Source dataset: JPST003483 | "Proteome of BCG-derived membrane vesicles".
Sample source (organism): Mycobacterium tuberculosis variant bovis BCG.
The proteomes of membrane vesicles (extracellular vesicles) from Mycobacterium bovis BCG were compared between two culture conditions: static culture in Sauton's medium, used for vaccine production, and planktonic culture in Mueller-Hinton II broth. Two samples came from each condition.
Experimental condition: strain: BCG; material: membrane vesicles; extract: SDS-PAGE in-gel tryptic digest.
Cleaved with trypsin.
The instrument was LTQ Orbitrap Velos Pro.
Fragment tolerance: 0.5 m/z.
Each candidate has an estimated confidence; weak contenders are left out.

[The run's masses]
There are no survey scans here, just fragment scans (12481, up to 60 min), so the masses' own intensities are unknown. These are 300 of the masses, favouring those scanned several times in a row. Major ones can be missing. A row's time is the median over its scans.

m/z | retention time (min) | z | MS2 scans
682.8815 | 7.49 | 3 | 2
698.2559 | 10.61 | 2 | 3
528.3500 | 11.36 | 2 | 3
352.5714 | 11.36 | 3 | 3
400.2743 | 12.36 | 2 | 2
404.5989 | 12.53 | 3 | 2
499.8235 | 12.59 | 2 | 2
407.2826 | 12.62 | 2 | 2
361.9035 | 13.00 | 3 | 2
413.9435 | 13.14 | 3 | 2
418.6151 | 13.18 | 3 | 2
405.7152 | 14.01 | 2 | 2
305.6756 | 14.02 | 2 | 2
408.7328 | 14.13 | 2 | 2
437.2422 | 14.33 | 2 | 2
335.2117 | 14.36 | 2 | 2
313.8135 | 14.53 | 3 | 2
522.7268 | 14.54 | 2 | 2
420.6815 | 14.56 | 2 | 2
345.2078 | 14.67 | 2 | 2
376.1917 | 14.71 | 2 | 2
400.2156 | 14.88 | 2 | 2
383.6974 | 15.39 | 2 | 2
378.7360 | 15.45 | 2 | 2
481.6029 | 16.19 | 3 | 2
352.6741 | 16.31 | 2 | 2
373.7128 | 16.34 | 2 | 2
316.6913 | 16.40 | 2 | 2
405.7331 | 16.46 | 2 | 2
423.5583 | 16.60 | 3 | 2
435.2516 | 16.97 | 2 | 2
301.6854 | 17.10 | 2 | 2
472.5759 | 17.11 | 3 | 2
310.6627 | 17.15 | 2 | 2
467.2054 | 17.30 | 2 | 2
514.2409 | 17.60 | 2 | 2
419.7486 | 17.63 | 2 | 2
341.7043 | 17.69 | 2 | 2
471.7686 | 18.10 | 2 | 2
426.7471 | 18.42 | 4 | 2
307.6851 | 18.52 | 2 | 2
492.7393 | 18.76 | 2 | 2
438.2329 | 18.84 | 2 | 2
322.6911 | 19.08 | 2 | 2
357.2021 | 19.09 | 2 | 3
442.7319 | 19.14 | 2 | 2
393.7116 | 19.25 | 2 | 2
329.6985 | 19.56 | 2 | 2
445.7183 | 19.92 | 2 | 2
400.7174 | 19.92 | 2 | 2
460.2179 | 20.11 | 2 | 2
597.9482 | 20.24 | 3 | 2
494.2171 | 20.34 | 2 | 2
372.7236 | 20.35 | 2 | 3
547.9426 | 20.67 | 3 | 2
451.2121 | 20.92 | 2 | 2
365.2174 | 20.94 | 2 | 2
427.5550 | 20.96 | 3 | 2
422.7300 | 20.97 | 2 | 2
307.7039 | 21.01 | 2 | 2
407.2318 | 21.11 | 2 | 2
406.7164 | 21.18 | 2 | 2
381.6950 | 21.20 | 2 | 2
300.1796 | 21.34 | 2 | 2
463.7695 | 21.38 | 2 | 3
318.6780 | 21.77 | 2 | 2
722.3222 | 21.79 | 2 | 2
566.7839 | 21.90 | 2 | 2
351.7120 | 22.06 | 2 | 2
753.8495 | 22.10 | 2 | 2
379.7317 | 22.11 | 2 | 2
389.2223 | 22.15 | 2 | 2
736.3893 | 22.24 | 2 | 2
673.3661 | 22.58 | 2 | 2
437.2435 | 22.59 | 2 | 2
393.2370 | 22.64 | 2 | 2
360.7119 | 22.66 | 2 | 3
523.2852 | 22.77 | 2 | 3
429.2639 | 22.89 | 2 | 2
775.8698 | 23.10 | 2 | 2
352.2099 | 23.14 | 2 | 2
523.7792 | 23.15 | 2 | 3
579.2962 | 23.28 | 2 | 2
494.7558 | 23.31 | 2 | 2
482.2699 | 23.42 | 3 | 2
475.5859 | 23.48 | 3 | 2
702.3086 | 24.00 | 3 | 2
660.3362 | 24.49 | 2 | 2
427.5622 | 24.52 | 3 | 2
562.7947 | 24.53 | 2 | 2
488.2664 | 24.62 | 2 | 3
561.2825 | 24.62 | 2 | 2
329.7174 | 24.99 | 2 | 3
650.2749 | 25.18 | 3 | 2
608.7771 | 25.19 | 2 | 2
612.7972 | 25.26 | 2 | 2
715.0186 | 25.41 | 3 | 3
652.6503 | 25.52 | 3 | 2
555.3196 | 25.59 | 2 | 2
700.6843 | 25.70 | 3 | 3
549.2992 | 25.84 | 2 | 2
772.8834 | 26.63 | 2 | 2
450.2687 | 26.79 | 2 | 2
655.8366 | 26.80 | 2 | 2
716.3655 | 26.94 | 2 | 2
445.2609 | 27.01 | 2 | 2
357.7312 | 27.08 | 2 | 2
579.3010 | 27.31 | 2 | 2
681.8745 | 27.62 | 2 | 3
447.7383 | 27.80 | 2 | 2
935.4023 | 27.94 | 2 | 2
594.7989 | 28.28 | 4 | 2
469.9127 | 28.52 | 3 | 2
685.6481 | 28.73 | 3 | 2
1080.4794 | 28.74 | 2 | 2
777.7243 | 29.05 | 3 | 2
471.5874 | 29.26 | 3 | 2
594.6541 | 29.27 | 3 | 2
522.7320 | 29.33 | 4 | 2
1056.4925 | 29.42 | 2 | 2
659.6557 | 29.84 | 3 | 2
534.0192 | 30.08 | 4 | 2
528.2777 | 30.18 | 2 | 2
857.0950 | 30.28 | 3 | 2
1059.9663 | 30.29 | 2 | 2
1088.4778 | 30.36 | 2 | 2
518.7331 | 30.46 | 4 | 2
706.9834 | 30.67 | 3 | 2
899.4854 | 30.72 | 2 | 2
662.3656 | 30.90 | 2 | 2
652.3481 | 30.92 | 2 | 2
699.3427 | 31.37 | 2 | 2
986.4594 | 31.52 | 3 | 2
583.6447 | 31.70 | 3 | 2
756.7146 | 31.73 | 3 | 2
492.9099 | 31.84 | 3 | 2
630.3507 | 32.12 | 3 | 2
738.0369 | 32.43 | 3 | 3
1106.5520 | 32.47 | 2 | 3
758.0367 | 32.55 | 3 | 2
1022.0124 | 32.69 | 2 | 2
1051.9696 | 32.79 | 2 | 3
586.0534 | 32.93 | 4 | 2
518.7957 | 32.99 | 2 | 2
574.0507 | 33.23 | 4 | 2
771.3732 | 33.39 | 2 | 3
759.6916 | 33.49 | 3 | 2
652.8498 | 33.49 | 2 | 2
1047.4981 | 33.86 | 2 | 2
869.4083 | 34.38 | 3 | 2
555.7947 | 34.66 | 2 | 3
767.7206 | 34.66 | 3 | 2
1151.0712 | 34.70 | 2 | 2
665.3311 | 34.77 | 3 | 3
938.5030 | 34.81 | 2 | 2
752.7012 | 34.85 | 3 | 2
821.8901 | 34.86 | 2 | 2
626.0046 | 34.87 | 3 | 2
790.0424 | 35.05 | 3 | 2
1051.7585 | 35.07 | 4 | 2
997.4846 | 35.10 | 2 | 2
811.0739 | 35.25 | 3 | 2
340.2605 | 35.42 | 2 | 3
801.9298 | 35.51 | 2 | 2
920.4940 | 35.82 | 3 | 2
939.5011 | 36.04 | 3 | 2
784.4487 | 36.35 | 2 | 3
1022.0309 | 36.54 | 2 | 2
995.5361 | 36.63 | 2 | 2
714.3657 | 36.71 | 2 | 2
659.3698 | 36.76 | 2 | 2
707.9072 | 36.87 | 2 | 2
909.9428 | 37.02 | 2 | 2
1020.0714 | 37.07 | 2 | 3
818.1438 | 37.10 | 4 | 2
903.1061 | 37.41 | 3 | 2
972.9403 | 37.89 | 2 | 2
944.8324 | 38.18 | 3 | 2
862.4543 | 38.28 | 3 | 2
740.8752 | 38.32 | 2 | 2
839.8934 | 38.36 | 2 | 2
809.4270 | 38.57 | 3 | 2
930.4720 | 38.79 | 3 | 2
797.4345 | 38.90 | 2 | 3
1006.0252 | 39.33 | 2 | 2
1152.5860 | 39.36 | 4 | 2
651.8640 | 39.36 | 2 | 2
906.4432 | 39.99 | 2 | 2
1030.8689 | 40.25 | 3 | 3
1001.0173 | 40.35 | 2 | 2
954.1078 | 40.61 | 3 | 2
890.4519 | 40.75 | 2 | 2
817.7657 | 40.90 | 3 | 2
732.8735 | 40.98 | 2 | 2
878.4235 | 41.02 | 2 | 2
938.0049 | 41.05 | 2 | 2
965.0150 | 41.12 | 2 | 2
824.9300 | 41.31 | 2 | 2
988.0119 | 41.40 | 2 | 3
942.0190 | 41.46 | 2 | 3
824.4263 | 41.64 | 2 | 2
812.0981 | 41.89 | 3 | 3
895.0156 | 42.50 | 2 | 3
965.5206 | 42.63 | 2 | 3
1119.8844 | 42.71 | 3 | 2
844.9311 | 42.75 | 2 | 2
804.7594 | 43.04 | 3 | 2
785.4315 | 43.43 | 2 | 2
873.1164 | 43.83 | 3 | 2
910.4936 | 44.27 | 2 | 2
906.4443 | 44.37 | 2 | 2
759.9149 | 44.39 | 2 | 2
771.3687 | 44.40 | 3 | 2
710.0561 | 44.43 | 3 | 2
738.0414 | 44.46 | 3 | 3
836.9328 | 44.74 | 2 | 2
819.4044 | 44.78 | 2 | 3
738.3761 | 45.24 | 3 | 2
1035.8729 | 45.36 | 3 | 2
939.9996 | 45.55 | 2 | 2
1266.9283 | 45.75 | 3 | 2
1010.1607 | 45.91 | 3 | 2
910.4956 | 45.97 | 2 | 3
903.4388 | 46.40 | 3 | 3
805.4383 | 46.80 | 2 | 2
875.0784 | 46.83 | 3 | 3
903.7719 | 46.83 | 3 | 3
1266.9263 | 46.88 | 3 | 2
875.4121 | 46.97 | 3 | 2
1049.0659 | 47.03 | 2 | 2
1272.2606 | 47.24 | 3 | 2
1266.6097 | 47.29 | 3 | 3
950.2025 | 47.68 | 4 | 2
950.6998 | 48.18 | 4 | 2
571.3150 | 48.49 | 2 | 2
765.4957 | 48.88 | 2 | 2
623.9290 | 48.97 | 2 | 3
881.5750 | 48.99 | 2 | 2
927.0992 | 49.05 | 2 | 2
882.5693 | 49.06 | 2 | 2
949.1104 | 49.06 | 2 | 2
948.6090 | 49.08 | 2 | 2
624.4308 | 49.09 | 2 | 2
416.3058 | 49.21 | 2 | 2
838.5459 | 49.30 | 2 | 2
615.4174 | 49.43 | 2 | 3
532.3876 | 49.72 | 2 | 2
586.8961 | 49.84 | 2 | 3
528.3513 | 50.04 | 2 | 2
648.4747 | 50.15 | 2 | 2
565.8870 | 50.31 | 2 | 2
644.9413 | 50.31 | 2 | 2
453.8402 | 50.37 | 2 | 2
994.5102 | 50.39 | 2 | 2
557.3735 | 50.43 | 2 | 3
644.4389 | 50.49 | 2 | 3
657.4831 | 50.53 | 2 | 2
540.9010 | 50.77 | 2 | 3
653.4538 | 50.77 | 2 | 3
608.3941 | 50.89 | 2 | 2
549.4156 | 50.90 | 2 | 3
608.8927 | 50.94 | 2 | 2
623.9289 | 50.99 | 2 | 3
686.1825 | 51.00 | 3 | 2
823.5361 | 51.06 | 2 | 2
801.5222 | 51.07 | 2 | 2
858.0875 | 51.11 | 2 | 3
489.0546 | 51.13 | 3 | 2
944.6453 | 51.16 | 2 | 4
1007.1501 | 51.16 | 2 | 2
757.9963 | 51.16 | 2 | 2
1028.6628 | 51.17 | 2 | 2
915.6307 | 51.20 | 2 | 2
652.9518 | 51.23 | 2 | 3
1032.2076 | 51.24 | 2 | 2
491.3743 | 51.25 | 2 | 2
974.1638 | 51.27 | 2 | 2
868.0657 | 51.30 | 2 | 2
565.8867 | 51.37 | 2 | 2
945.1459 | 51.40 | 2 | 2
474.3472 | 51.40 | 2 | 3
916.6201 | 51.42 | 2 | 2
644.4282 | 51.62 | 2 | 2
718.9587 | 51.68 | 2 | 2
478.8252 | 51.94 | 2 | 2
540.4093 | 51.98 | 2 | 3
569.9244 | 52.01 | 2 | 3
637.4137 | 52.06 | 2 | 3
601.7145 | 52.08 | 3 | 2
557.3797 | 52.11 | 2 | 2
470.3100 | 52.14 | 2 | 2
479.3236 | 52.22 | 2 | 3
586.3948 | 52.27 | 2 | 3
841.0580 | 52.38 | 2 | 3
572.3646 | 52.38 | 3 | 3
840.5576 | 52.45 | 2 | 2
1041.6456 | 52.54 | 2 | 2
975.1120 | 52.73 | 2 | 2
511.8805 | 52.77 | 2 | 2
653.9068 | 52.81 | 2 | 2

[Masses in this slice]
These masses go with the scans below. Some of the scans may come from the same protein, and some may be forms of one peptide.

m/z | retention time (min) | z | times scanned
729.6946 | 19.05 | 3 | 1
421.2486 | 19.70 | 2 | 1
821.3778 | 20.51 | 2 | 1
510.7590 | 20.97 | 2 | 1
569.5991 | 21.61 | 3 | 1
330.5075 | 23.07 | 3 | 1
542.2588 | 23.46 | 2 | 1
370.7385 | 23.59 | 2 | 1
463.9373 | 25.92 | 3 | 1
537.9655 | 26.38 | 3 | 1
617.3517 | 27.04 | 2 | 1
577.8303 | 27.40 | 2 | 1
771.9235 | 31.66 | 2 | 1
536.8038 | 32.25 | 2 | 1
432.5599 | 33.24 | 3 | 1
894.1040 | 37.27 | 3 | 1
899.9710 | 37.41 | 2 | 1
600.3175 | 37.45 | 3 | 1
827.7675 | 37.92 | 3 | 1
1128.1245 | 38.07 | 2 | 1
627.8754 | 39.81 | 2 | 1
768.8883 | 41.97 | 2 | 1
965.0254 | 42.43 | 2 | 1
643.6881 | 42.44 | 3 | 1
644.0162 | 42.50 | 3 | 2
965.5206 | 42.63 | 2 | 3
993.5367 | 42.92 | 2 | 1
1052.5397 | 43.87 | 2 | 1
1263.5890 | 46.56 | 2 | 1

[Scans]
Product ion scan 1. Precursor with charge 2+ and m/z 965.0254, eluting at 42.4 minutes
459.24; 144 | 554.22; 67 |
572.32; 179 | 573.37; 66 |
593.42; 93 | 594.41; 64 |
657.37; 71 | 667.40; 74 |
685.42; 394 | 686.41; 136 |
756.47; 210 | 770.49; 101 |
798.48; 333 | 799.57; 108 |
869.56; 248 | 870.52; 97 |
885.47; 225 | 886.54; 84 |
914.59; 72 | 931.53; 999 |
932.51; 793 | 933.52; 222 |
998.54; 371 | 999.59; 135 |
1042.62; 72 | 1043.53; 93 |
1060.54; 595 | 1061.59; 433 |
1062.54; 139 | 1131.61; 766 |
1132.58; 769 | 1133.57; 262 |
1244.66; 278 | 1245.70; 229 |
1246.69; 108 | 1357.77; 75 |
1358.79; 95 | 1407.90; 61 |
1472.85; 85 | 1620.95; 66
Matched peaks: y6 (593.42), y9 +PLQ (931.53), y10 +E (1060.54), y11 +A (1131.61), y12 +I (1244.66), y13 +L (1357.77), y14 +D (1472.85), b5 (572.32), b6 +L (685.42), b7 +I (798.48), b8 +A (869.56), b9 +E (998.54), b13 (1407.90), y9-NH3 (914.59), y10-H2O (1042.62), y10-NH3 (1043.53), b5-H2O (554.22), b6-H2O (667.40), a6 (657.37), a7 (770.49), b5 iso1 (573.37), b6 iso1 (686.41), b7 iso1 (799.57), b8 iso1 (870.52), b9 iso1 (999.59), y10 iso1 (1061.59), y12 iso1 (1245.70)
Peptide matches:
* LPVFDLIAEPLQANGFGK	90%
Protein: Oligopeptide transport ATP-binding protein OppD (oppD, P9WQJ5)

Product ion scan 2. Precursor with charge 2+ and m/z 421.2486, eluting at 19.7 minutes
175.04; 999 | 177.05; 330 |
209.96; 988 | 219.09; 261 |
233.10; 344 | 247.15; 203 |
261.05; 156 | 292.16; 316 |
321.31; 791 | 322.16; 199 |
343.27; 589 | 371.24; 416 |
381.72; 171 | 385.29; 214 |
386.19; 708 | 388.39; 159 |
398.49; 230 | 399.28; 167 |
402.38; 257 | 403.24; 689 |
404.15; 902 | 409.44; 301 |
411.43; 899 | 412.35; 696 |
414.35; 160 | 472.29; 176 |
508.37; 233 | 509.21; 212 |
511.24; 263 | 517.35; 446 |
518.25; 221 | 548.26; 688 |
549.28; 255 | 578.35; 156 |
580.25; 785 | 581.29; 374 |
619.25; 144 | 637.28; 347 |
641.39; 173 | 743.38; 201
Matched peaks: no assignments
Peptide matches: unknown

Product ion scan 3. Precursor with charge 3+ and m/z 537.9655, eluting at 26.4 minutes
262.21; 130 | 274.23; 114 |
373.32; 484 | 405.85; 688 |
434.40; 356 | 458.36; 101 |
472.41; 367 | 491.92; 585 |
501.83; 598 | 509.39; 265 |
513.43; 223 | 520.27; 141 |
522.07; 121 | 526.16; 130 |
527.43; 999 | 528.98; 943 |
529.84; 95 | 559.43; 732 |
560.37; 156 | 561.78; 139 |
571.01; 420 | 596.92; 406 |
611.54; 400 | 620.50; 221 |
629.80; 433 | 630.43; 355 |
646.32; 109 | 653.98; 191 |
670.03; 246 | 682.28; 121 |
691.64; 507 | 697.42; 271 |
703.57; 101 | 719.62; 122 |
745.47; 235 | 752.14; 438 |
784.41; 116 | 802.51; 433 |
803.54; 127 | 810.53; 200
Matched peaks: y2 +VR (274.23), y3 +V (373.32), y4 +V (472.41), y5 +S (559.43), y6 +A (630.43), y7 +D (745.47), y8 +G (802.51), y14++ (691.64), b7 (697.42), b8 +L (810.53), b8++ (405.85), b9++ +G (434.40), b10++ +D (491.92), b11++ +A (527.43), b12++ +S (571.01), b13++ +V (620.50), b14++ +V (670.03), b15++ +V (719.62), b4 or y9++ (458.36), y5 iso1 (560.37), y8 iso1 (803.54)
Peptide matches:
* TEARPAALGDASVVVR	99%
Protein: Oligopeptide transport ATP-binding protein OppD (oppD, P9WQJ5)

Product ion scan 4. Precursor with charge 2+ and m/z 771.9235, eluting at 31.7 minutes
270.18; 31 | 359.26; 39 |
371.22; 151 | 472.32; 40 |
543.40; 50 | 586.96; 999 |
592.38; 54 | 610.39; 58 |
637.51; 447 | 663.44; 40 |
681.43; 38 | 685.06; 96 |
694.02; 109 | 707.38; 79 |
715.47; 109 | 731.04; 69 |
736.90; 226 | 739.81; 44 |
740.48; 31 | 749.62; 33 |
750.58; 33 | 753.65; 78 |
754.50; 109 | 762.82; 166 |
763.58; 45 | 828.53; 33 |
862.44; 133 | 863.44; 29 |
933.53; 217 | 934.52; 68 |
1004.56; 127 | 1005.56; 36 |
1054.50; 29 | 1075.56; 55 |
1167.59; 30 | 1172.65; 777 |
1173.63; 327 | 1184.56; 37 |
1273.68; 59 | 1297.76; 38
Matched peaks: y3 +LAR (359.26), y4 +L (472.32), y5 +A (543.40), y7 +GD (715.47), y8 +M[Oxidation] (862.44), y9 +A (933.53), y10 +A (1004.56), y11 +A (1075.56), y12 +P (1172.65), y12++ (586.96), y13 +T (1273.68), y13++ (637.51), y14++ +L (694.02), b3 +GVL (270.18), b4 +T (371.22), b7 +PAA (610.39), b8 +A (681.43), b9 +M[Oxidation] (828.53), b13 (1184.56), b14 +L (1297.76), y14-H2O++ (685.06), b7-H2O (592.38), b8-H2O (663.44), b12-NH3 (1054.50), b13-NH3 (1167.59), parent-H2O++ (762.82), y8 iso1 (863.44), y9 iso1 (934.52), y10 iso1 (1005.56), y12 iso1 (1173.63)
Peptide matches:
* GVLTPAAAM[Oxidation]GDALLAR	99%
Protein: Trans-acting enoyl reductase (Rv2953, P9WGV5)

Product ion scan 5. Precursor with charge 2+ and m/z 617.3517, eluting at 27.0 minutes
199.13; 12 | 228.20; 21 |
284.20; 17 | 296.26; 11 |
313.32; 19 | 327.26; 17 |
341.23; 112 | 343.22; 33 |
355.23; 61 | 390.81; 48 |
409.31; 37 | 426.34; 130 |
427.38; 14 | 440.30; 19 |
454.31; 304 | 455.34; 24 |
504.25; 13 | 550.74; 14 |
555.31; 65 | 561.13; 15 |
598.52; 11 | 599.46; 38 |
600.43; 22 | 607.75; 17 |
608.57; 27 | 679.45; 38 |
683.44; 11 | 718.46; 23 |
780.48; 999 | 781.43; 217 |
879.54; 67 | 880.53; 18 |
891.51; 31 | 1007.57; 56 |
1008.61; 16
Matched peaks: y3 +PAR (343.22), y5 +PD (555.31), y7 +PQ (780.48), y7++ (390.81), y8 +V (879.54), y10 +GA (1007.57), b3 +LLG (284.20), b4 +A (355.23), b5 +V (454.31), b7 +PQ (679.45), b9 +PD (891.51), y2-H2O (228.20), a5 (426.34), parent-H2O++ (608.57), b5 iso1 (455.34), y7 iso1 (781.43), y8 iso1 (880.53), y10 iso1 (1008.61)
Peptide matches:
* LLGAVPQPDPAR	99%
Protein: Oligopeptide transport ATP-binding protein OppD (oppD, P9WQJ5)

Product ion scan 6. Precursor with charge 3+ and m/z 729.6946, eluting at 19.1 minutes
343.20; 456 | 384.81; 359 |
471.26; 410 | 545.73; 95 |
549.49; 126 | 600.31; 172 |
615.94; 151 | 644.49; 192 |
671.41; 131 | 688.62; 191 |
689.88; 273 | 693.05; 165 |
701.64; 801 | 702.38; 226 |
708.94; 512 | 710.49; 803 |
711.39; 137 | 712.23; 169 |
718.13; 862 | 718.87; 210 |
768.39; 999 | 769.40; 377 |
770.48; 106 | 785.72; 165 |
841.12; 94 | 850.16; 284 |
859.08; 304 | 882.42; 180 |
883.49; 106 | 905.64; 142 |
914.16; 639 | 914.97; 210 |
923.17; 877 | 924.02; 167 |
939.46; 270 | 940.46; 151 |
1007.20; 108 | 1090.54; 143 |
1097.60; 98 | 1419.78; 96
Matched peaks: y3 +PAR (343.20), y4 +Q (471.26), y5 +E (600.31), y7 +PA (768.39), y7++ (384.81), y8 +N (882.42), y9 +G (939.46), y11 +GT (1097.60), y11++ (549.49), b11 (1090.54), b11++ (545.73), b15 (1419.78), b15++ (710.49), b18++ +PAE (859.08), b19++ +Q (923.17), b21++ +PA (1007.20), y17-H2O++ (841.12), b13-H2O++ (615.94), b14-H2O++ (644.49), b19-H2O++ (914.16), y6 or b7-H2O (671.41), y17++ or b18-H2O++ (850.16), y7 iso1 (769.40), y8 iso1 (883.49), y9 iso1 (940.46)
Peptide matches:
* SATK[Methyl]SVTTNDAGTGNPAEQPAR	50%
* SATKSVTTND[Methyl]AGTGNPAEQPAR	30%
Too few site-determining ions to place the modification firmly.
Protein: Phosphatidate cytidylyltransferase (cdsA, P9WPF7), if the peptide is right

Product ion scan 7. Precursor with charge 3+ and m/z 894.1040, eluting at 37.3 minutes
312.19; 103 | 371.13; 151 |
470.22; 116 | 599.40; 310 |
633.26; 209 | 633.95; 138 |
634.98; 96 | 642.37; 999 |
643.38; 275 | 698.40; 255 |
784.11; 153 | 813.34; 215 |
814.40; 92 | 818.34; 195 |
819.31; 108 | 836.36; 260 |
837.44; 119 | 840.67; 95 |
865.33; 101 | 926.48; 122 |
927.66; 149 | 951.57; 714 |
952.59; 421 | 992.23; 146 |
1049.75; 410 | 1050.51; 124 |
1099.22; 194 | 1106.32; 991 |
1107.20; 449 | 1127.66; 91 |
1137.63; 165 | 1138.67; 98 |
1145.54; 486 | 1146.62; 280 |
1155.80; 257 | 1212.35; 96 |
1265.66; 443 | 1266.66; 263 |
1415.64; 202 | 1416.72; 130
Matched peaks: y2 +HR (312.19), y5 +ATD (599.40), y7 +DV (813.34), y8 +L (926.48), y11 +PEL (1265.66), y11++ (633.26), y14++ +TAE (784.11), y15++ +L (840.67), y16++ +C[Propionamide] (927.66), y18++ +DE (1049.75), y19++ +I (1106.32), y20++ +V (1155.80), y21++ +L (1212.35), b3 +C[Carbamidomethyl]PL (371.13), b4 +V (470.22), b12 (1415.64), b20++ (1127.66), y6 or b6 (698.40), y17++ or b17++ (992.23), y7 iso1 (814.40), y11 iso1 (1266.66), b12 iso1 (1416.72)
Peptide matches:
* C[Carbamidomethyl]PLVIDEC[Propionamide]LTAEPELLDVATDHR	85%
Protein: Oligopeptide transport ATP-binding protein OppD (oppD, P9WQJ5)

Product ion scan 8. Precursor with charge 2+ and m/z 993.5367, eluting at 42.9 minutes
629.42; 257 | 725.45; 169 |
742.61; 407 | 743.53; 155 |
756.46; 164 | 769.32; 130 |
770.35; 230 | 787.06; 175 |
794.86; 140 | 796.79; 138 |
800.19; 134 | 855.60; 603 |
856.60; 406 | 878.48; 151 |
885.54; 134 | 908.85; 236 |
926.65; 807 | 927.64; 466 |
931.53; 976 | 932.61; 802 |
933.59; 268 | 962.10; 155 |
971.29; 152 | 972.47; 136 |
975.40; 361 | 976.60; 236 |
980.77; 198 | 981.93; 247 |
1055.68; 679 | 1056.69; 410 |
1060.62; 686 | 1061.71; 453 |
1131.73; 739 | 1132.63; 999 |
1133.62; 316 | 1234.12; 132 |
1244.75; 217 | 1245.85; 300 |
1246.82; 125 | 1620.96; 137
Matched peaks: y9 (931.53), y10 +E (1060.62), y11 +A (1131.73), y12 +I (1244.75), y17++ (908.85), b5 (629.42), b6 +L (742.61), b7 +I (855.60), b8 +A (926.65), b9 +E (1055.68), b6-NH3 (725.45), b6 iso1 (743.53), b7 iso1 (856.60), b8 iso1 (927.64), b9 iso1 (1056.69), y10 iso1 (1061.71)
Peptide matches:
* [Carbamidomethyl]-LPVFDLIAEPLQANGFGK	35%
Protein: Oligopeptide transport ATP-binding protein OppD (oppD, P9WQJ5), if the peptide is right

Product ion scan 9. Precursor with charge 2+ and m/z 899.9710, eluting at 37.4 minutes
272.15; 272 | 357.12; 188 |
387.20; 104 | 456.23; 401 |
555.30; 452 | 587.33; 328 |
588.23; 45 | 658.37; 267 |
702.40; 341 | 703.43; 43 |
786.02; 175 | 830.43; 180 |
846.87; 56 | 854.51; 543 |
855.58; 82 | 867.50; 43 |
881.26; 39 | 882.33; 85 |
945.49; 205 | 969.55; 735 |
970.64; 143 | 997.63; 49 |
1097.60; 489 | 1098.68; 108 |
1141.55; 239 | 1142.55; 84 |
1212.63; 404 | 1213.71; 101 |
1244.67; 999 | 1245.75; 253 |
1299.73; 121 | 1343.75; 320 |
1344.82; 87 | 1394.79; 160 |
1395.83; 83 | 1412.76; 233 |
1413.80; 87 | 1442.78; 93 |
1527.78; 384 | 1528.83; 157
Matched peaks: y2 +PR (272.15), y3 +D (387.20), y5 +SL (587.33), y6 +A (658.37), y8 +PV (854.51), y9 +D (969.55), y10 +Q (1097.60), y11 +F (1244.67), y12 +V (1343.75), y13 +V (1442.78), y14++ +Q (786.02), b3 +DIQ (357.12), b4 +V (456.23), b5 +V (555.30), b6 +F (702.40), b7 +Q (830.43), b8 +D (945.49), b10 +PV (1141.55), b11 +A (1212.63), b12 +S (1299.73), b13 +L (1412.76), b14 +D (1527.78), b13-H2O (1394.79), y5 iso1 (588.23), b6 iso1 (703.43), y8 iso1 (855.58), y9 iso1 (970.64), y10 iso1 (1098.68), b10 iso1 (1142.55), b11 iso1 (1213.71), y11 iso1 (1245.75), y12 iso1 (1344.82), b13-H2O iso1 (1395.83), b13 iso1 (1413.80), b14 iso1 (1528.83)
Peptide matches:
* DIQVVFQDPVASLDPR	99%
Protein: Oligopeptide transport ATP-binding protein OppD (oppD, P9WQJ5)

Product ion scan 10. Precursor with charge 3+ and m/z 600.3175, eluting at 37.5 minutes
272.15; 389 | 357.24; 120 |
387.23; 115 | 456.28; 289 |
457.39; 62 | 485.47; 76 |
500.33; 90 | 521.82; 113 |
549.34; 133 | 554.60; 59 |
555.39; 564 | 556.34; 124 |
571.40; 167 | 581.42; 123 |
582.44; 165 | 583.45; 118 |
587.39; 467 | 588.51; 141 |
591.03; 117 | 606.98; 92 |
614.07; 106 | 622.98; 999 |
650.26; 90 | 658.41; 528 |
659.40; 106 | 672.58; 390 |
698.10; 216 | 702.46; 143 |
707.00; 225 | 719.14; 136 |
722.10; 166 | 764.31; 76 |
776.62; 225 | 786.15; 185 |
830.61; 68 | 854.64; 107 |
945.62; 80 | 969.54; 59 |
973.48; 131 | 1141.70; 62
The same neutral mass as scan 9, at another charge and at about the same time. Recurring here: scan 9's b10, y2, y3, y5, y6, y8, y9 and y14++.
Matched peaks: y2 +PR (272.15), y3 +D (387.23), y4 +L (500.33), y5 +S (587.39), y6 +A (658.41), y8 +PV (854.64), y9 +D (969.54), y9++ (485.47), y10++ +Q (549.34), y11++ +F (622.98), y12++ +V (672.58), y13++ +V (722.10), y14++ +Q (786.15), b3 +DIQ (357.24), b4 +V (456.28), b5 +V (555.39), b6 +F (702.46), b7 +Q (830.61), b8 +D (945.62), b9++ +P (521.82), b10 +V (1141.70), b10++ (571.40), b11++ +A (606.98), b12++ +S (650.26), b13++ +L (707.00), b14++ +D (764.31), y11-H2O++ (614.07), b13-H2O++ (698.10), b4 iso1 (457.39), b5 iso1 (556.34), y5 iso1 (588.51), y6 iso1 (659.40)
Peptide matches:
* DIQVVFQDPVASLDPR	99%
Protein: Oligopeptide transport ATP-binding protein OppD (oppD, P9WQJ5)

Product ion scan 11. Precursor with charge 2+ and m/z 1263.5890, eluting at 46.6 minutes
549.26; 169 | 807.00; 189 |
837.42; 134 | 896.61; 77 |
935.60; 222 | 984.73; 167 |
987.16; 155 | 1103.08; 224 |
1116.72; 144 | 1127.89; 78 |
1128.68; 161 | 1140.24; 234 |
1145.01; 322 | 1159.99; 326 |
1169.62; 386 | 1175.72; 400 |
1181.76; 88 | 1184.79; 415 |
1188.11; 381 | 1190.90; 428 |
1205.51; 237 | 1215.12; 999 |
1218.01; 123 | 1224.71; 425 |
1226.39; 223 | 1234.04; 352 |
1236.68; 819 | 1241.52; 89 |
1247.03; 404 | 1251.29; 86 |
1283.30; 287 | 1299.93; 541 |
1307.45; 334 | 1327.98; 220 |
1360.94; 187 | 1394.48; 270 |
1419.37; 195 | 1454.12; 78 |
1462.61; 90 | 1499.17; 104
Matched peaks: no assignments
Peptide matches: unassigned

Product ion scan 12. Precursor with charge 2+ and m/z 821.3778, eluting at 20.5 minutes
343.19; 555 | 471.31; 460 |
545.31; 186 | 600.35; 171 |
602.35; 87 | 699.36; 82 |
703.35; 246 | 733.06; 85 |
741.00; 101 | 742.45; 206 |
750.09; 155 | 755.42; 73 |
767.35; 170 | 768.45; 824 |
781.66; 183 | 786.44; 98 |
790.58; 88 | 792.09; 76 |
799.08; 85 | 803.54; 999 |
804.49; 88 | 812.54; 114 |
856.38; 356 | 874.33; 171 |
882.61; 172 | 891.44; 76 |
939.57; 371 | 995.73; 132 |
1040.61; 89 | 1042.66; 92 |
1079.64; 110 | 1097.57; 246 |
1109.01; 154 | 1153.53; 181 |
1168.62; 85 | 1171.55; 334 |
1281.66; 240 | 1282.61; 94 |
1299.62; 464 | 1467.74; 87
Matched peaks: y3 +PAR (343.19), y4 +Q (471.31), y5 +E (600.35), y7 +PA (768.45), y8 +N (882.61), y9 +G (939.57), y10 +T (1040.61), y11 +G (1097.57), y12 +A (1168.62), y14++ +ND (699.36), y15++ +T (750.09), b5 (545.31), b6 +G (602.35), b7 +T (703.35), b9 +GN (874.33), b12 +PAE (1171.55), b13 +Q (1299.62), b15 +PA (1467.74), y11-H2O (1079.64), y15-H2O++ (741.00), b8-H2O (742.45), b9-H2O (856.38), b12-H2O (1153.53), b13-H2O (1281.66), parent-H2O++ (812.54)
Peptide matches:
* [Acetyl]-TTNDAGTGNPAEQPAR	99%
Protein: Phosphatidate cytidylyltransferase (cdsA, P9WPF7)

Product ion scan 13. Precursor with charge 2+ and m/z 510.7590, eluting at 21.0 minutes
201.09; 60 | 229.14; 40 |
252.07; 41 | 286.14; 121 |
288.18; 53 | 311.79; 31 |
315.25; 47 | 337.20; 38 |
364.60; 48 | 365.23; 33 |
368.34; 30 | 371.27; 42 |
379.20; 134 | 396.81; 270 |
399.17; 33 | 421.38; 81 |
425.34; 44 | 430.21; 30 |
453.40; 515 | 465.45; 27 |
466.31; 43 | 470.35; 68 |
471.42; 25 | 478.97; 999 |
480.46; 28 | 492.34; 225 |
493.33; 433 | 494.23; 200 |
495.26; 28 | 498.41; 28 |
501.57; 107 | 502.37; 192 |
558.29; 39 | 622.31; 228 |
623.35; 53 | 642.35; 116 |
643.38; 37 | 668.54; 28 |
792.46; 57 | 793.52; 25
Matched peaks: y3 +M[Oxidation]GR (379.20), y4 +D (494.23), y5 +K (622.31), y5++ (311.79), y6++ +I (368.34), y7 +G (792.46), y7++ (396.81), y8++ +L (453.40), b2 +DL (229.14), b3 +G (286.14), b4 +I (399.17), b6 +KD (642.35), a2 (201.09), a4 (371.27), parent-H2O++ (501.57), y4 iso1 (495.26), y5 iso1 (623.35), b6 iso1 (643.38), y7 iso1 (793.52)
Peptide matches:
* DLGIKDM[Oxidation]GR	99%
Protein: Phosphatidate cytidylyltransferase (cdsA, P9WPF7)

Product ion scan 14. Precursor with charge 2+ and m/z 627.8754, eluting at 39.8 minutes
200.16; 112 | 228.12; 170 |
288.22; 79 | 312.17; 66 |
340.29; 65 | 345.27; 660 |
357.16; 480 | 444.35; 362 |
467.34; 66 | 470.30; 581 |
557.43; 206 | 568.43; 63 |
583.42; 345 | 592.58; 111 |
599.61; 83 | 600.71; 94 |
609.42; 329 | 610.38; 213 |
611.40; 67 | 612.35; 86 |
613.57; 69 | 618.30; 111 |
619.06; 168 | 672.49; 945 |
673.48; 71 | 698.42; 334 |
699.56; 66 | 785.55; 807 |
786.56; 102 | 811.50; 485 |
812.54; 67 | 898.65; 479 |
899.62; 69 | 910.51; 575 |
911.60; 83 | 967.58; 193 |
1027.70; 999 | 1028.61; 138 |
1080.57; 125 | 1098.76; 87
Matched peaks: y2 +LR (288.22), y3 +G (345.27), y4 +V (444.35), y5 +I (557.43), y6 +D (672.49), y7 +L (785.55), y8 +L (898.65), y9 +E (1027.70), y10 +A (1098.76), b2 +[Carbamidomethyl]-VA (228.12), b3 +E (357.16), b4 +L (470.30), b5 +L (583.42), b6 +D (698.42), b7 +I (811.50), b8 +V (910.51), b9 +G (967.58), b10 +L (1080.57), a2 (200.16), parent-H2O++ (619.06), y6 iso1 (673.48), b6 iso1 (699.56), y7 iso1 (786.56), b7 iso1 (812.54), y8 iso1 (899.62), b8 iso1 (911.60), y9 iso1 (1028.61)
Peptide matches:
* [Carbamidomethyl]-VAELLDIVGLR	90%
Protein: Oligopeptide transport ATP-binding protein OppD (oppD, P9WQJ5)

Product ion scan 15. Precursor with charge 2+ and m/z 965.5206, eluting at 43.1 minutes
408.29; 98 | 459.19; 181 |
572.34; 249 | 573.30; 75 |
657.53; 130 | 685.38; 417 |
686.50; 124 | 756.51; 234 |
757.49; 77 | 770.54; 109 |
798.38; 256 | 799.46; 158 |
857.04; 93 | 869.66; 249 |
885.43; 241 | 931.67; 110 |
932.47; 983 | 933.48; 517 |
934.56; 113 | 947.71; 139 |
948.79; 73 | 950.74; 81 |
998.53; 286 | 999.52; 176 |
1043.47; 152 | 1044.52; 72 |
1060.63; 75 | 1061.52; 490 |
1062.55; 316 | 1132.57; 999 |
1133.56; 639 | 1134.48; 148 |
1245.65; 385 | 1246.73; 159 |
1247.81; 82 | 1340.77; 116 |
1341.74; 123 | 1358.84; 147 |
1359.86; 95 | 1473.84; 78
Compared with scan 1, this peptide measures about 0.99 Da heavier. Shared peaks include that scan's b5, b6, b7, b8 and b9.
Matched peaks: y4 (408.29), y9 (932.47), y10 +E (1061.52), y11 +A (1132.57), y12 +I (1245.65), y13 +L (1358.84), y14 +D (1473.84), b5 (572.34), b6 +L (685.38), b7 +I (798.38), b8 +A (869.66), b9 +E (998.53), y10-H2O (1043.47), y13-H2O (1340.77), y13-NH3 (1341.74), a7 (770.54), b5 iso1 (573.30), b6 iso1 (686.50), b7 iso1 (799.46), y9 iso1 (933.48), b9 iso1 (999.52), y10 iso1 (1062.55), y11 iso1 (1133.56), y12 iso1 (1246.73), y13 iso1 (1359.86)
Peptide matches:
* LPVFDLIAEPLQAN[Deamidated]GFGK	80%
* LPVFDLIAEPLQ[Deamidated]ANGFGK	5%
Too few site-determining ions to place the modification firmly.
Protein: Oligopeptide transport ATP-binding protein OppD (oppD, P9WQJ5)

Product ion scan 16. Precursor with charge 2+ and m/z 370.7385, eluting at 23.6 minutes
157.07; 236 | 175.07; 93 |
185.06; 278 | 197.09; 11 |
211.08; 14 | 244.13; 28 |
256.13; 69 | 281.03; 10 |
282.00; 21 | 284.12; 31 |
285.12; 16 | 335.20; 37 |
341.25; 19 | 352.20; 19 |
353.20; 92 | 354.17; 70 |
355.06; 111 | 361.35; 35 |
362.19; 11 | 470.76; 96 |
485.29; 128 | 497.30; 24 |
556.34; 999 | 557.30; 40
Matched peaks: y2 +PK (244.13), y4 +LQ (485.29), y5 +A (556.34), y6++ +L (335.20), b2 +AL (185.06), b3 +A (256.13), b5 +LQ (497.30), a2 (157.07), y5 iso1 (557.30)
Peptide matches:
* ALALQPK	99%
Protein: Oligopeptide transport ATP-binding protein OppD (oppD, P9WQJ5)

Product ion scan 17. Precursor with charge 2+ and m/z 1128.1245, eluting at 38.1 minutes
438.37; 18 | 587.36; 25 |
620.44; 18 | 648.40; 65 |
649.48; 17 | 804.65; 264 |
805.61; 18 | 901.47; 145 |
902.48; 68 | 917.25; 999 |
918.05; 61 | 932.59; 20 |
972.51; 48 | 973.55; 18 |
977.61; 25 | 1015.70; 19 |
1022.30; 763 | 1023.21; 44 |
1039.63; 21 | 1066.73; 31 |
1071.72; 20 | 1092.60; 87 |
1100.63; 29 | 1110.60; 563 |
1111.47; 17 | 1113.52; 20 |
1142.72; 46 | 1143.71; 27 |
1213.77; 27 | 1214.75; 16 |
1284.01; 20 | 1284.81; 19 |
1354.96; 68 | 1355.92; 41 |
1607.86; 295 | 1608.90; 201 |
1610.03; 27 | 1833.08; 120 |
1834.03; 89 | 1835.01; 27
Matched peaks: y5 (587.36), y8 +PGC[Carbamidomethyl] (901.47), y9 +A (972.51), y12 +AGL (1213.77), y16 (1607.86), y19 +PGA (1833.08), y19++ (917.25), y21++ +PI (1022.30), b7 (648.40), b14 (1284.01), b15 +A (1354.96), y7 or y16++ (804.65), b7 iso1 (649.48), y8 iso1 (902.48), y9 iso1 (973.55), y12 iso1 (1214.75), b15 iso1 (1355.92), y16 iso1 (1608.90), y19 iso1 (1834.03)
Peptide matches:
* LVPIPGAPPSLAGLAPGC[Carbamidomethyl]PFAPR	99%
Protein: Oligopeptide transport ATP-binding protein OppD (oppD, P9WQJ5)

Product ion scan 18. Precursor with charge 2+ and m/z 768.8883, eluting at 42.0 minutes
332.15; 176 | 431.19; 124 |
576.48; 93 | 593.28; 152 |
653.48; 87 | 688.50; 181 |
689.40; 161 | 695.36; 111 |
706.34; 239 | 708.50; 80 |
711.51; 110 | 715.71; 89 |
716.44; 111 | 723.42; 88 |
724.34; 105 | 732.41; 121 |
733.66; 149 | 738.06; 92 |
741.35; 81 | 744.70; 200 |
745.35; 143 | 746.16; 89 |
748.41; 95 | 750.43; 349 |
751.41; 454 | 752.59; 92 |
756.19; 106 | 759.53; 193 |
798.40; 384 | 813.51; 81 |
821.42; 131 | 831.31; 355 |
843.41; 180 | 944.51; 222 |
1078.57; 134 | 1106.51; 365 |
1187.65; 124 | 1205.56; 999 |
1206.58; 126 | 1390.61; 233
Matched peaks: y3 +GQQ (332.15), y4 +V (431.19), y7 +DGL (716.44), y8 +D (831.31), y9 +L (944.51), b5 (593.28), b6 +L (706.34), b7 +D (821.42), b10 +DGL (1106.51), b11 +V (1205.56), b13 +GQ (1390.61), b6-H2O (688.50), b11-H2O (1187.65), a10 (1078.57), b11 iso1 (1206.58)
Peptide matches:
* FAFNLLDDGLVGQQ	90%
Protein: 1,4-dihydroxy-2-naphthoyl-CoA synthase (menB, P9WNP5)

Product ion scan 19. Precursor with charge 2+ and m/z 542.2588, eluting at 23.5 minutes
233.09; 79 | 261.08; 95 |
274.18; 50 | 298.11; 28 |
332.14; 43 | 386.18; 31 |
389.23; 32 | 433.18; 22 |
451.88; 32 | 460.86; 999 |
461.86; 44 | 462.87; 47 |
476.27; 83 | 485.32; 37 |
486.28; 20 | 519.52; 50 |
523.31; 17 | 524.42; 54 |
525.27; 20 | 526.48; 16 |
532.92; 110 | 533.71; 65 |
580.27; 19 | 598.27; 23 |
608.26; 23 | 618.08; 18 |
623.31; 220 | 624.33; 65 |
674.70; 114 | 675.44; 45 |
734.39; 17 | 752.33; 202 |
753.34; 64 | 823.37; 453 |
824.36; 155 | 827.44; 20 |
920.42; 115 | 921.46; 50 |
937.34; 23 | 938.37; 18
Matched peaks: y4 (389.23), y5 +S (476.27), y6 +F (623.31), y8 +AE (823.37), y9 +P (920.42), y9++ (460.86), b2 +YP (261.08), b5 +AEF (608.26), b9 (937.34), a2 (233.09), a4 (433.18), y7 or b7 (752.33), parent-H2O++ (532.92), y6 iso1 (624.33), y8 iso1 (824.36), y9 iso1 (921.46)
Peptide matches:
* YPAEFSGGQK	99%
Protein: Oligopeptide transport ATP-binding protein OppD (oppD, P9WQJ5)

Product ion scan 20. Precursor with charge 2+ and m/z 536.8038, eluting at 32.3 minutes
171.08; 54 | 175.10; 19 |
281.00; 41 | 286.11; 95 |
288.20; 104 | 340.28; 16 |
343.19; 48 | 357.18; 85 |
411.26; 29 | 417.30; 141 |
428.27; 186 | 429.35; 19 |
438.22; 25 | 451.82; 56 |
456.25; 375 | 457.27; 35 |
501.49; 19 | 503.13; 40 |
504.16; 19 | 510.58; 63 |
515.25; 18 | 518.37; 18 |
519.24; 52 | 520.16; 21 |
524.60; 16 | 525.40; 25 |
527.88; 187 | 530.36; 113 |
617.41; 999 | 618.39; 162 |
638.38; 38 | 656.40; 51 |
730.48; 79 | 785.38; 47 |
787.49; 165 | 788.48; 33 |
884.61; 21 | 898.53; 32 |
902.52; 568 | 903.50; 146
Matched peaks: y1 +R (175.10), y2 +L (288.20), y3 +E (417.30), y4 +L (530.36), y5 +S (617.41), y6 +I (730.48), y7 +G (787.49), y8 +D (902.52), y8++ (451.82), b2 +AV (171.08), b3 +D (286.11), b4 +G (343.19), b5 +I (456.25), b7 +SL (656.40), b8 +E (785.38), b9 +L (898.53), y8-H2O (884.61), b5-H2O (438.22), b6-H2O (525.40), b7-H2O (638.38), a5 (428.27), parent-H2O++ (527.88), b5 iso1 (457.27), y5 iso1 (618.39), y7 iso1 (788.48), y8 iso1 (903.50)
Peptide matches:
* AVDGISLELR	99%
Protein: Oligopeptide transport ATP-binding protein OppD (oppD, P9WQJ5)

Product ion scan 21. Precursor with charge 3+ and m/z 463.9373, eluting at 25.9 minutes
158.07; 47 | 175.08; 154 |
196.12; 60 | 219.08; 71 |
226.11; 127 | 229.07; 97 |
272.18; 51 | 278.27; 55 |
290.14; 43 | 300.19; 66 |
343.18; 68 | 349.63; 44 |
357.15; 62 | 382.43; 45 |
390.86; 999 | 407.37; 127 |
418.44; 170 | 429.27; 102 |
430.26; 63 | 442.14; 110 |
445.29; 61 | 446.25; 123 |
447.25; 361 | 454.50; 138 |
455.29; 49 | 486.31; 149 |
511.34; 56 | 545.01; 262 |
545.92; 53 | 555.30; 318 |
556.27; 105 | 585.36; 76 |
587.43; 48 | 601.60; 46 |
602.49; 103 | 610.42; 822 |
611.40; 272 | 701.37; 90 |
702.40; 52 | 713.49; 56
Against scan 5, the neutral mass is about 156.10 Da heavier. Shared peaks include scan 5's y3, y5 and y7++. Moved by the same mass: that scan's b4 to 511.34 (b5 here), b5 to 610.42 (b6 here).
Matched peaks: y1 +R (175.08), y3 +PA (343.18), y5 +PD (555.30), y5++ (278.27), y7++ +PQ (390.86), b5 (511.34), b6 +V (610.42), b8++ +PQ (418.44), y1-NH3 (158.07), y2-NH3 (229.07), y5 iso1 (556.27), b6 iso1 (611.40)
Peptide matches:
* RLLGAVPQPDPAR	80%
Protein: Oligopeptide transport ATP-binding protein OppD (oppD, P9WQJ5), if the peptide is right

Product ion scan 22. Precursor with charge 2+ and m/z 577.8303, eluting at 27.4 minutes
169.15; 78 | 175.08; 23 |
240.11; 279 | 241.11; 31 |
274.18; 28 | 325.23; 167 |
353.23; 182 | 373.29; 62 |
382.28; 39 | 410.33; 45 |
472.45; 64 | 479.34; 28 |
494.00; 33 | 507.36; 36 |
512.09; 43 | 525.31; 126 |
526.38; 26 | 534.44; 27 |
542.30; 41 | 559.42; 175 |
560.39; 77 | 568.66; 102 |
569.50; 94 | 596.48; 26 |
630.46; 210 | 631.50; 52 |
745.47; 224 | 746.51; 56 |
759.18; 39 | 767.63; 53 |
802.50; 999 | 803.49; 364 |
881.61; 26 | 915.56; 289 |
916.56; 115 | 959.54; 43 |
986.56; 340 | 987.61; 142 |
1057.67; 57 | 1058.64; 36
Relative to scan 3, this peptide measures about 457.23 Da lighter. Recurring here: scan 3's y2, y3, y4, y5, y6, y7 and y8. Moved by the same mass: scan 3's b7 to 240.11 (b3 here), b8 to 353.23 (b4 here).
Matched peaks: y1 +R (175.08), y2 +V (274.18), y3 +V (373.29), y4 +V (472.45), y5 +S (559.42), y6 +A (630.46), y7 +D (745.47), y8 +G (802.50), y9 +L (915.56), y10 +A (986.56), y10++ (494.00), y11 +A (1057.67), b2 +PA (169.15), b3 +A (240.11), b4 +L (353.23), b5 +G (410.33), b6 +D (525.31), b7 +A (596.48), b10 +SVV (881.61), y5-NH3 (542.30), b6-H2O (507.36), a4 (325.23), a5 (382.28), parent-H2O++ (568.66), b6 iso1 (526.38), y5 iso1 (560.39), y6 iso1 (631.50), y7 iso1 (746.51), y8 iso1 (803.49), y9 iso1 (916.56), y10 iso1 (987.61), y11 iso1 (1058.64)
Peptide matches:
* PAALGDASVVVR	99%
Protein: Oligopeptide transport ATP-binding protein OppD (oppD, P9WQJ5)

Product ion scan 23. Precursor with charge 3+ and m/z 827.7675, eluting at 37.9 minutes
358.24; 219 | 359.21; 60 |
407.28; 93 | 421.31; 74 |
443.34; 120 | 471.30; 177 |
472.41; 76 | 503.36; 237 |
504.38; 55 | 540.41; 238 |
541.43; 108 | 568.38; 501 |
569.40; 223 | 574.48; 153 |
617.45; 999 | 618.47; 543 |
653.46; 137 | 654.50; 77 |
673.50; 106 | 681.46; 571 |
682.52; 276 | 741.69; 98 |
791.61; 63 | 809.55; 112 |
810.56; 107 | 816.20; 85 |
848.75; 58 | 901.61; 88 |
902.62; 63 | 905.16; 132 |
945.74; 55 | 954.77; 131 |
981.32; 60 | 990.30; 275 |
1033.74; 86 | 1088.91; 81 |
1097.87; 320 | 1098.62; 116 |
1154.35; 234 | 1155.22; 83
Matched peaks: y4 (503.36), y5 +A (574.48), y6 +V (673.50), y8 +DL (901.61), b13++ (741.69), b15++ +VD (848.75), b16++ +L (905.16), b17++ +V (954.77), b18++ +A (990.30), b19++ +S (1033.74), b20++ +Q (1097.87), b21++ +L (1154.35), y10-NH3 (1098.62), b18-H2O++ (981.32), b20-H2O++ (1088.91), y4 iso1 (504.38), y8 iso1 (902.62)
Peptide matches:
* VQVEHTVTEEITDVDLVASQLR	90%
Protein: Pyruvate carboxylase (cfiB, A0A045HFE3)

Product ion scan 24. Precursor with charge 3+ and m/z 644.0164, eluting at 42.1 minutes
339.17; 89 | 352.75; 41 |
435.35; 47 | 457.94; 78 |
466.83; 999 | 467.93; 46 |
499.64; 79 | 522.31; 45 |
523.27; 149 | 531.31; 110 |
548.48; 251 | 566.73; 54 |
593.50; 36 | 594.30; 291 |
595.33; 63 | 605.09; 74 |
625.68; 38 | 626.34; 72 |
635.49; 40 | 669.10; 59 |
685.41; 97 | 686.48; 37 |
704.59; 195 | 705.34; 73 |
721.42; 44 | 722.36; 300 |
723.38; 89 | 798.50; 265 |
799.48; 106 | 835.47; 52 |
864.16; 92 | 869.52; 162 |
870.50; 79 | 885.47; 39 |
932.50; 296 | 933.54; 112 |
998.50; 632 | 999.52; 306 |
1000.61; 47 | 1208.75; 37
Against scan 1, this peptide measures about 0.99 Da heavier. Recurring here: scan 1's b6, b7, b8 and b9.
Matched peaks: y5 (523.27), y6 +A (594.30), y7 +Q (722.36), y8 +L (835.47), y9 +P (932.50), y9++ (466.83), y10++ +E (531.31), y11++ +A (566.73), b6 (685.41), b7 +I (798.50), b8 +A (869.52), b9 +E (998.50), b10++ +P (548.48), b11 +L (1208.75), b11++ (605.09), b12++ +Q (669.10), b13++ +A (704.59), b16++ +N[Deamidated]GF (864.16), y7-NH3 (705.34), y10-H2O++ (522.31), y6 iso1 (595.33), b6 iso1 (686.48), y7 iso1 (723.38), b7 iso1 (799.48), b8 iso1 (870.50), y9 iso1 (933.54), b9 iso1 (999.52)
Peptide matches:
* LPVFDLIAEPLQAN[Deamidated]GFGK	80%
Protein: Oligopeptide transport ATP-binding protein OppD (oppD, P9WQJ5), if the peptide is right

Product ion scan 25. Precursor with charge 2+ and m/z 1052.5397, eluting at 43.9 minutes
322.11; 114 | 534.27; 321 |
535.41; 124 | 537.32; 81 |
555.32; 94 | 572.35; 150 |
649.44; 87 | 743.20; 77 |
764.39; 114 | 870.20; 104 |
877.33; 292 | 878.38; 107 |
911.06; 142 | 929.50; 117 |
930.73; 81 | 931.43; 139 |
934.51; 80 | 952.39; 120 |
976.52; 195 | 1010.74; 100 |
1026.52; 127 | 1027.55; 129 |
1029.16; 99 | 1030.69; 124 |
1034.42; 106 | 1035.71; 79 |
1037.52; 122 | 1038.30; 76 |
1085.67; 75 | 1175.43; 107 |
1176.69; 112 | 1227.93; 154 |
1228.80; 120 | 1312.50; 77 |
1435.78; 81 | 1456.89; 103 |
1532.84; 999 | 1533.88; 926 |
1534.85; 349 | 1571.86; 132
Matched peaks: y2 +FR (322.11), y4 +PD (534.27), y5 +D (649.44), y6 +D (764.39), y7 +L (877.33), y8 +V (976.52), y12 (1435.78), y13 +P (1532.84), b6 (572.35), b9 +PFL (929.50), b6-NH3 (555.32), y4 iso1 (535.41), y7 iso1 (878.38), y13 iso1 (1533.88)
Peptide matches:
* GVSTNIPFLQAVLDDPDFR	99%
Protein: Pyruvate carboxylase (cfiB, A0A045HFE3)

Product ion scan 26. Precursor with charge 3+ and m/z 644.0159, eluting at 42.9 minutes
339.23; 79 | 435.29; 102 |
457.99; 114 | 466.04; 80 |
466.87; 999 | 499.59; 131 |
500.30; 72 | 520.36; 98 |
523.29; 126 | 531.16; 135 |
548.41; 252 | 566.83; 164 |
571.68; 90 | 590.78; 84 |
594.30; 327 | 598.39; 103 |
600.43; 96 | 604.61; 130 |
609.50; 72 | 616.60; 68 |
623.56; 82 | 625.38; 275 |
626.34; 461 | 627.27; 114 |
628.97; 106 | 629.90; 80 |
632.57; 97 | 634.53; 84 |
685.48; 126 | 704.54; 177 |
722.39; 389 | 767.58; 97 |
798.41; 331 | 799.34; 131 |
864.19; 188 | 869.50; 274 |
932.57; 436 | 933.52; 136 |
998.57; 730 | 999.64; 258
Compared with scan 1, this peptide measures about 0.99 Da heavier. Recurring here: that scan's b6, b7, b8 and b9.
Matched peaks: y5 (523.29), y6 +A (594.30), y7 +Q (722.39), y9 +PL (932.57), y9++ (466.87), y10++ +E (531.16), y11++ +A (566.83), y12++ +I (623.56), b6 (685.48), b7 +I (798.41), b8 +A (869.50), b9 +E (998.57), b10++ +P (548.41), b13++ +LQA (704.54), b16++ +N[Deamidated]GF (864.19), b7 iso1 (799.34), y9 iso1 (933.52), b9 iso1 (999.64)
Peptide matches:
* LPVFDLIAEPLQAN[Deamidated]GFGK	85%
Protein: Oligopeptide transport ATP-binding protein OppD (oppD, P9WQJ5)

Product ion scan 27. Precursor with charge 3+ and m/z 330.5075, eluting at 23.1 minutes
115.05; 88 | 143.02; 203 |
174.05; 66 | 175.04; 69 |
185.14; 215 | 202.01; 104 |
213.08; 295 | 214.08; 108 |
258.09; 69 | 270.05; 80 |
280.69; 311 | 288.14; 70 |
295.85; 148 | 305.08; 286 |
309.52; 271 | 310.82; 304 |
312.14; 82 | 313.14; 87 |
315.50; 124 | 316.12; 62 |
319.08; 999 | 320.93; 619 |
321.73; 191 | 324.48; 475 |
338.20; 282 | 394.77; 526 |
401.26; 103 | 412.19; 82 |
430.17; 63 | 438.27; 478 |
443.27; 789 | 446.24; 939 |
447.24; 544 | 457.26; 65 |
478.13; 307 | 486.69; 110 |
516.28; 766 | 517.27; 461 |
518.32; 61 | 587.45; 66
Matched peaks: y4++ (280.69), y5++ +D (338.20), y6++ +I (394.77), y7++ +S (438.27), b2 +NS (202.01), b2-NH3 (185.14), b4-H2O (412.19), a2 (174.05), parent-H2O+++ (324.48)
Peptide matches:
* NSIDLYHK	99%
Protein: Trans-acting enoyl reductase (Rv2953, P9WGV5) (or a close relative)

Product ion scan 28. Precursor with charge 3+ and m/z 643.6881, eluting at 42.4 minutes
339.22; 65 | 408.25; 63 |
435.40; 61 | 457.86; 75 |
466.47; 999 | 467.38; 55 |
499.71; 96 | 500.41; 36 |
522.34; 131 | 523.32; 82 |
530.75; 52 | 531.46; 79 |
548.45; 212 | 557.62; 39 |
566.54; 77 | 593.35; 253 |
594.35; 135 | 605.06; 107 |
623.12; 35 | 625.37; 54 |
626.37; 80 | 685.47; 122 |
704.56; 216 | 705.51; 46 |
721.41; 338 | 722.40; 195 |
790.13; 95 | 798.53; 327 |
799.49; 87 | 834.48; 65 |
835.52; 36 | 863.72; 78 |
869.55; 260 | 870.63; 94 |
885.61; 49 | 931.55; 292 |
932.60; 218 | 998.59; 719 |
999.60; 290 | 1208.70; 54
Same neutral mass as scan 1, at another charge and at about the same time. Recurring here: scan 1's b6, b7, b8, b9, y6 and y9.
Matched peaks: y4 (408.25), y5 +N (522.34), y6 +A (593.35), y7 +Q (721.41), y8 +L (834.48), y9 +P (931.55), y9++ (466.47), y10++ +E (530.75), y11++ +A (566.54), y12++ +I (623.12), b6 (685.47), b7 +I (798.53), b8 +A (869.55), b9 +E (998.59), b9++ (499.71), b10++ +P (548.45), b11 +L (1208.70), b11++ (605.06), b13++ +QA (704.56), b15++ +NG (790.13), b16++ +F (863.72), y7 iso1 (722.40), b7 iso1 (799.49), y8 iso1 (835.52), b8 iso1 (870.63), y9 iso1 (932.60), b9 iso1 (999.60)
Peptide matches:
* LPVFDLIAEPLQANGFGK	99%
Protein: Oligopeptide transport ATP-binding protein OppD (oppD, P9WQJ5)

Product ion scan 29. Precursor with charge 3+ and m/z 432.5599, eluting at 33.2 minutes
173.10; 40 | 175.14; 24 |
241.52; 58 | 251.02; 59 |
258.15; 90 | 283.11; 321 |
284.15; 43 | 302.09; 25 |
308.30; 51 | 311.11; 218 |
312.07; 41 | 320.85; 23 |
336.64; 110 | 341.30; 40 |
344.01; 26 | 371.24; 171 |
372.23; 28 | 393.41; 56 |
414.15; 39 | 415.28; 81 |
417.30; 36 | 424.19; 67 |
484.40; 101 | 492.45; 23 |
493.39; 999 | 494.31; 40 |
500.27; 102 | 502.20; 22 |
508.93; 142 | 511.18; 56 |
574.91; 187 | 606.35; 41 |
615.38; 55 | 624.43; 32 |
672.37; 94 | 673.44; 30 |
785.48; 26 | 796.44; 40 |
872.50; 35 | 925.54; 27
Matched peaks: no assignments
Peptide matches: none found

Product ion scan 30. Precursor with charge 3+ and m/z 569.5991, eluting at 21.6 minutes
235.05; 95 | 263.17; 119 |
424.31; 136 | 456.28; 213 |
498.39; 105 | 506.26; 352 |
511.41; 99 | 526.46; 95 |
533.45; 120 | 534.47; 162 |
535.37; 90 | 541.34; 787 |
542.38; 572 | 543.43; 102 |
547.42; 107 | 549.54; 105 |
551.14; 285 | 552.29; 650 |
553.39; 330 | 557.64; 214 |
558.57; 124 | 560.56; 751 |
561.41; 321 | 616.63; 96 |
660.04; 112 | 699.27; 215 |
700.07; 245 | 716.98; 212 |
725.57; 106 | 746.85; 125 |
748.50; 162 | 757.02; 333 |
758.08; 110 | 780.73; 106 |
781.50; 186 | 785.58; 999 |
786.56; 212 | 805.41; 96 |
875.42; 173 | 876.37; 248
Matched peaks: y13++ (699.27), y14++ +D (757.02), y15++ +G (785.58), b11++ (616.63), b12++ +S (660.04), b14++ +GG (716.98), b15++ +Q (780.73)
Peptide matches:
* HGDASRYPAEFSGGQK	99%
Protein: Oligopeptide transport ATP-binding protein OppD (oppD, P9WQJ5)

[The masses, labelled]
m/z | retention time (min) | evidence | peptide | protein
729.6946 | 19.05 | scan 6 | SATK[Methyl]SVTTNDAGTGNPAEQPAR (uncertain) | cdsA, if the peptide is right
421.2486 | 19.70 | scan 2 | unassigned | -
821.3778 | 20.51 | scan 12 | [Acetyl]-TTNDAGTGNPAEQPAR | cdsA
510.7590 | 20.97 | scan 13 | DLGIKDM[Oxidation]GR | cdsA
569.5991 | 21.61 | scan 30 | HGDASRYPAEFSGGQK | oppD
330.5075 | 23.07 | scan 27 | NSIDLYHK | Rv2953 (or a close relative)
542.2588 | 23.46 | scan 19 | YPAEFSGGQK | oppD
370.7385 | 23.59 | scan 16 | ALALQPK | oppD
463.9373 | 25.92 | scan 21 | RLLGAVPQPDPAR (uncertain) | oppD, if the peptide is right
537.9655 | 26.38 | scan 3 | TEARPAALGDASVVVR | oppD
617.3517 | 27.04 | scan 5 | LLGAVPQPDPAR | oppD
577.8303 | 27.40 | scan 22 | PAALGDASVVVR | oppD
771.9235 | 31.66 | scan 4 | GVLTPAAAM[Oxidation]GDALLAR | Rv2953
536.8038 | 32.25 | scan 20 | AVDGISLELR | oppD
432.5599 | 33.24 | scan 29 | unassigned | -
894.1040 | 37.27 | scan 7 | C[Carbamidomethyl]PLVIDEC[Propionamide]LTAEPELLDVATDHR | oppD
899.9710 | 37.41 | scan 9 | DIQVVFQDPVASLDPR | oppD
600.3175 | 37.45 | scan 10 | DIQVVFQDPVASLDPR | oppD
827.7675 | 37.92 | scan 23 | VQVEHTVTEEITDVDLVASQLR | cfiB
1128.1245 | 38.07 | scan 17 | LVPIPGAPPSLAGLAPGC[Carbamidomethyl]PFAPR | oppD
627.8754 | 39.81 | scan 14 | [Carbamidomethyl]-VAELLDIVGLR | oppD
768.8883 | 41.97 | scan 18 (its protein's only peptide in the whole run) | FAFNLLDDGLVGQQ | menB (rests on one peptide)
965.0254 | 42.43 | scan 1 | LPVFDLIAEPLQANGFGK | oppD
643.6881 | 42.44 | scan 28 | LPVFDLIAEPLQANGFGK | oppD
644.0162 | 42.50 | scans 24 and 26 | LPVFDLIAEPLQAN[Deamidated]GFGK | oppD
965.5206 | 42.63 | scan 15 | LPVFDLIAEPLQAN[Deamidated]GFGK (site uncertain) | oppD
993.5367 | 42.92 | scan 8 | [Carbamidomethyl]-LPVFDLIAEPLQANGFGK (only a guess) | oppD, if the peptide is right
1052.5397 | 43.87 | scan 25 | GVSTNIPFLQAVLDDPDFR | cfiB
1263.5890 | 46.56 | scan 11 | unassigned | -

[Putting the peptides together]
- Scans 1, 3, 5, 7, 9, 10, 14, 15, 16, 17, 19, 20, 22, 26, 28 and 30: 12 peptides of Oligopeptide transport ATP-binding protein OppD (oppD, P9WQJ5). These scans cover residues 269-314, 336-351, 376-385, 439-472, 479-505, 513-519 and 599-610 of its 612 residues. Scans 8, 21 and 24 may belong here too.
- Scans 4 and 27: 2 peptides of Trans-acting enoyl reductase (Rv2953, P9WGV5). These scans cover residues 120-127 and 389-404 of its 418 residues. 1 of the peptides could also come from a close relative.
- Scans 12 and 13: 2 peptides of Phosphatidate cytidylyltransferase (cdsA, P9WPF7). These scans cover residues 24-39 and 290-298 of its 328 residues. Scan 6 may belong here too.
- Scans 23 and 25: 2 peptides of Pyruvate carboxylase (cfiB, A0A045HFE3). These scans cover residues 293-314 and 417-435 of its 1127 residues.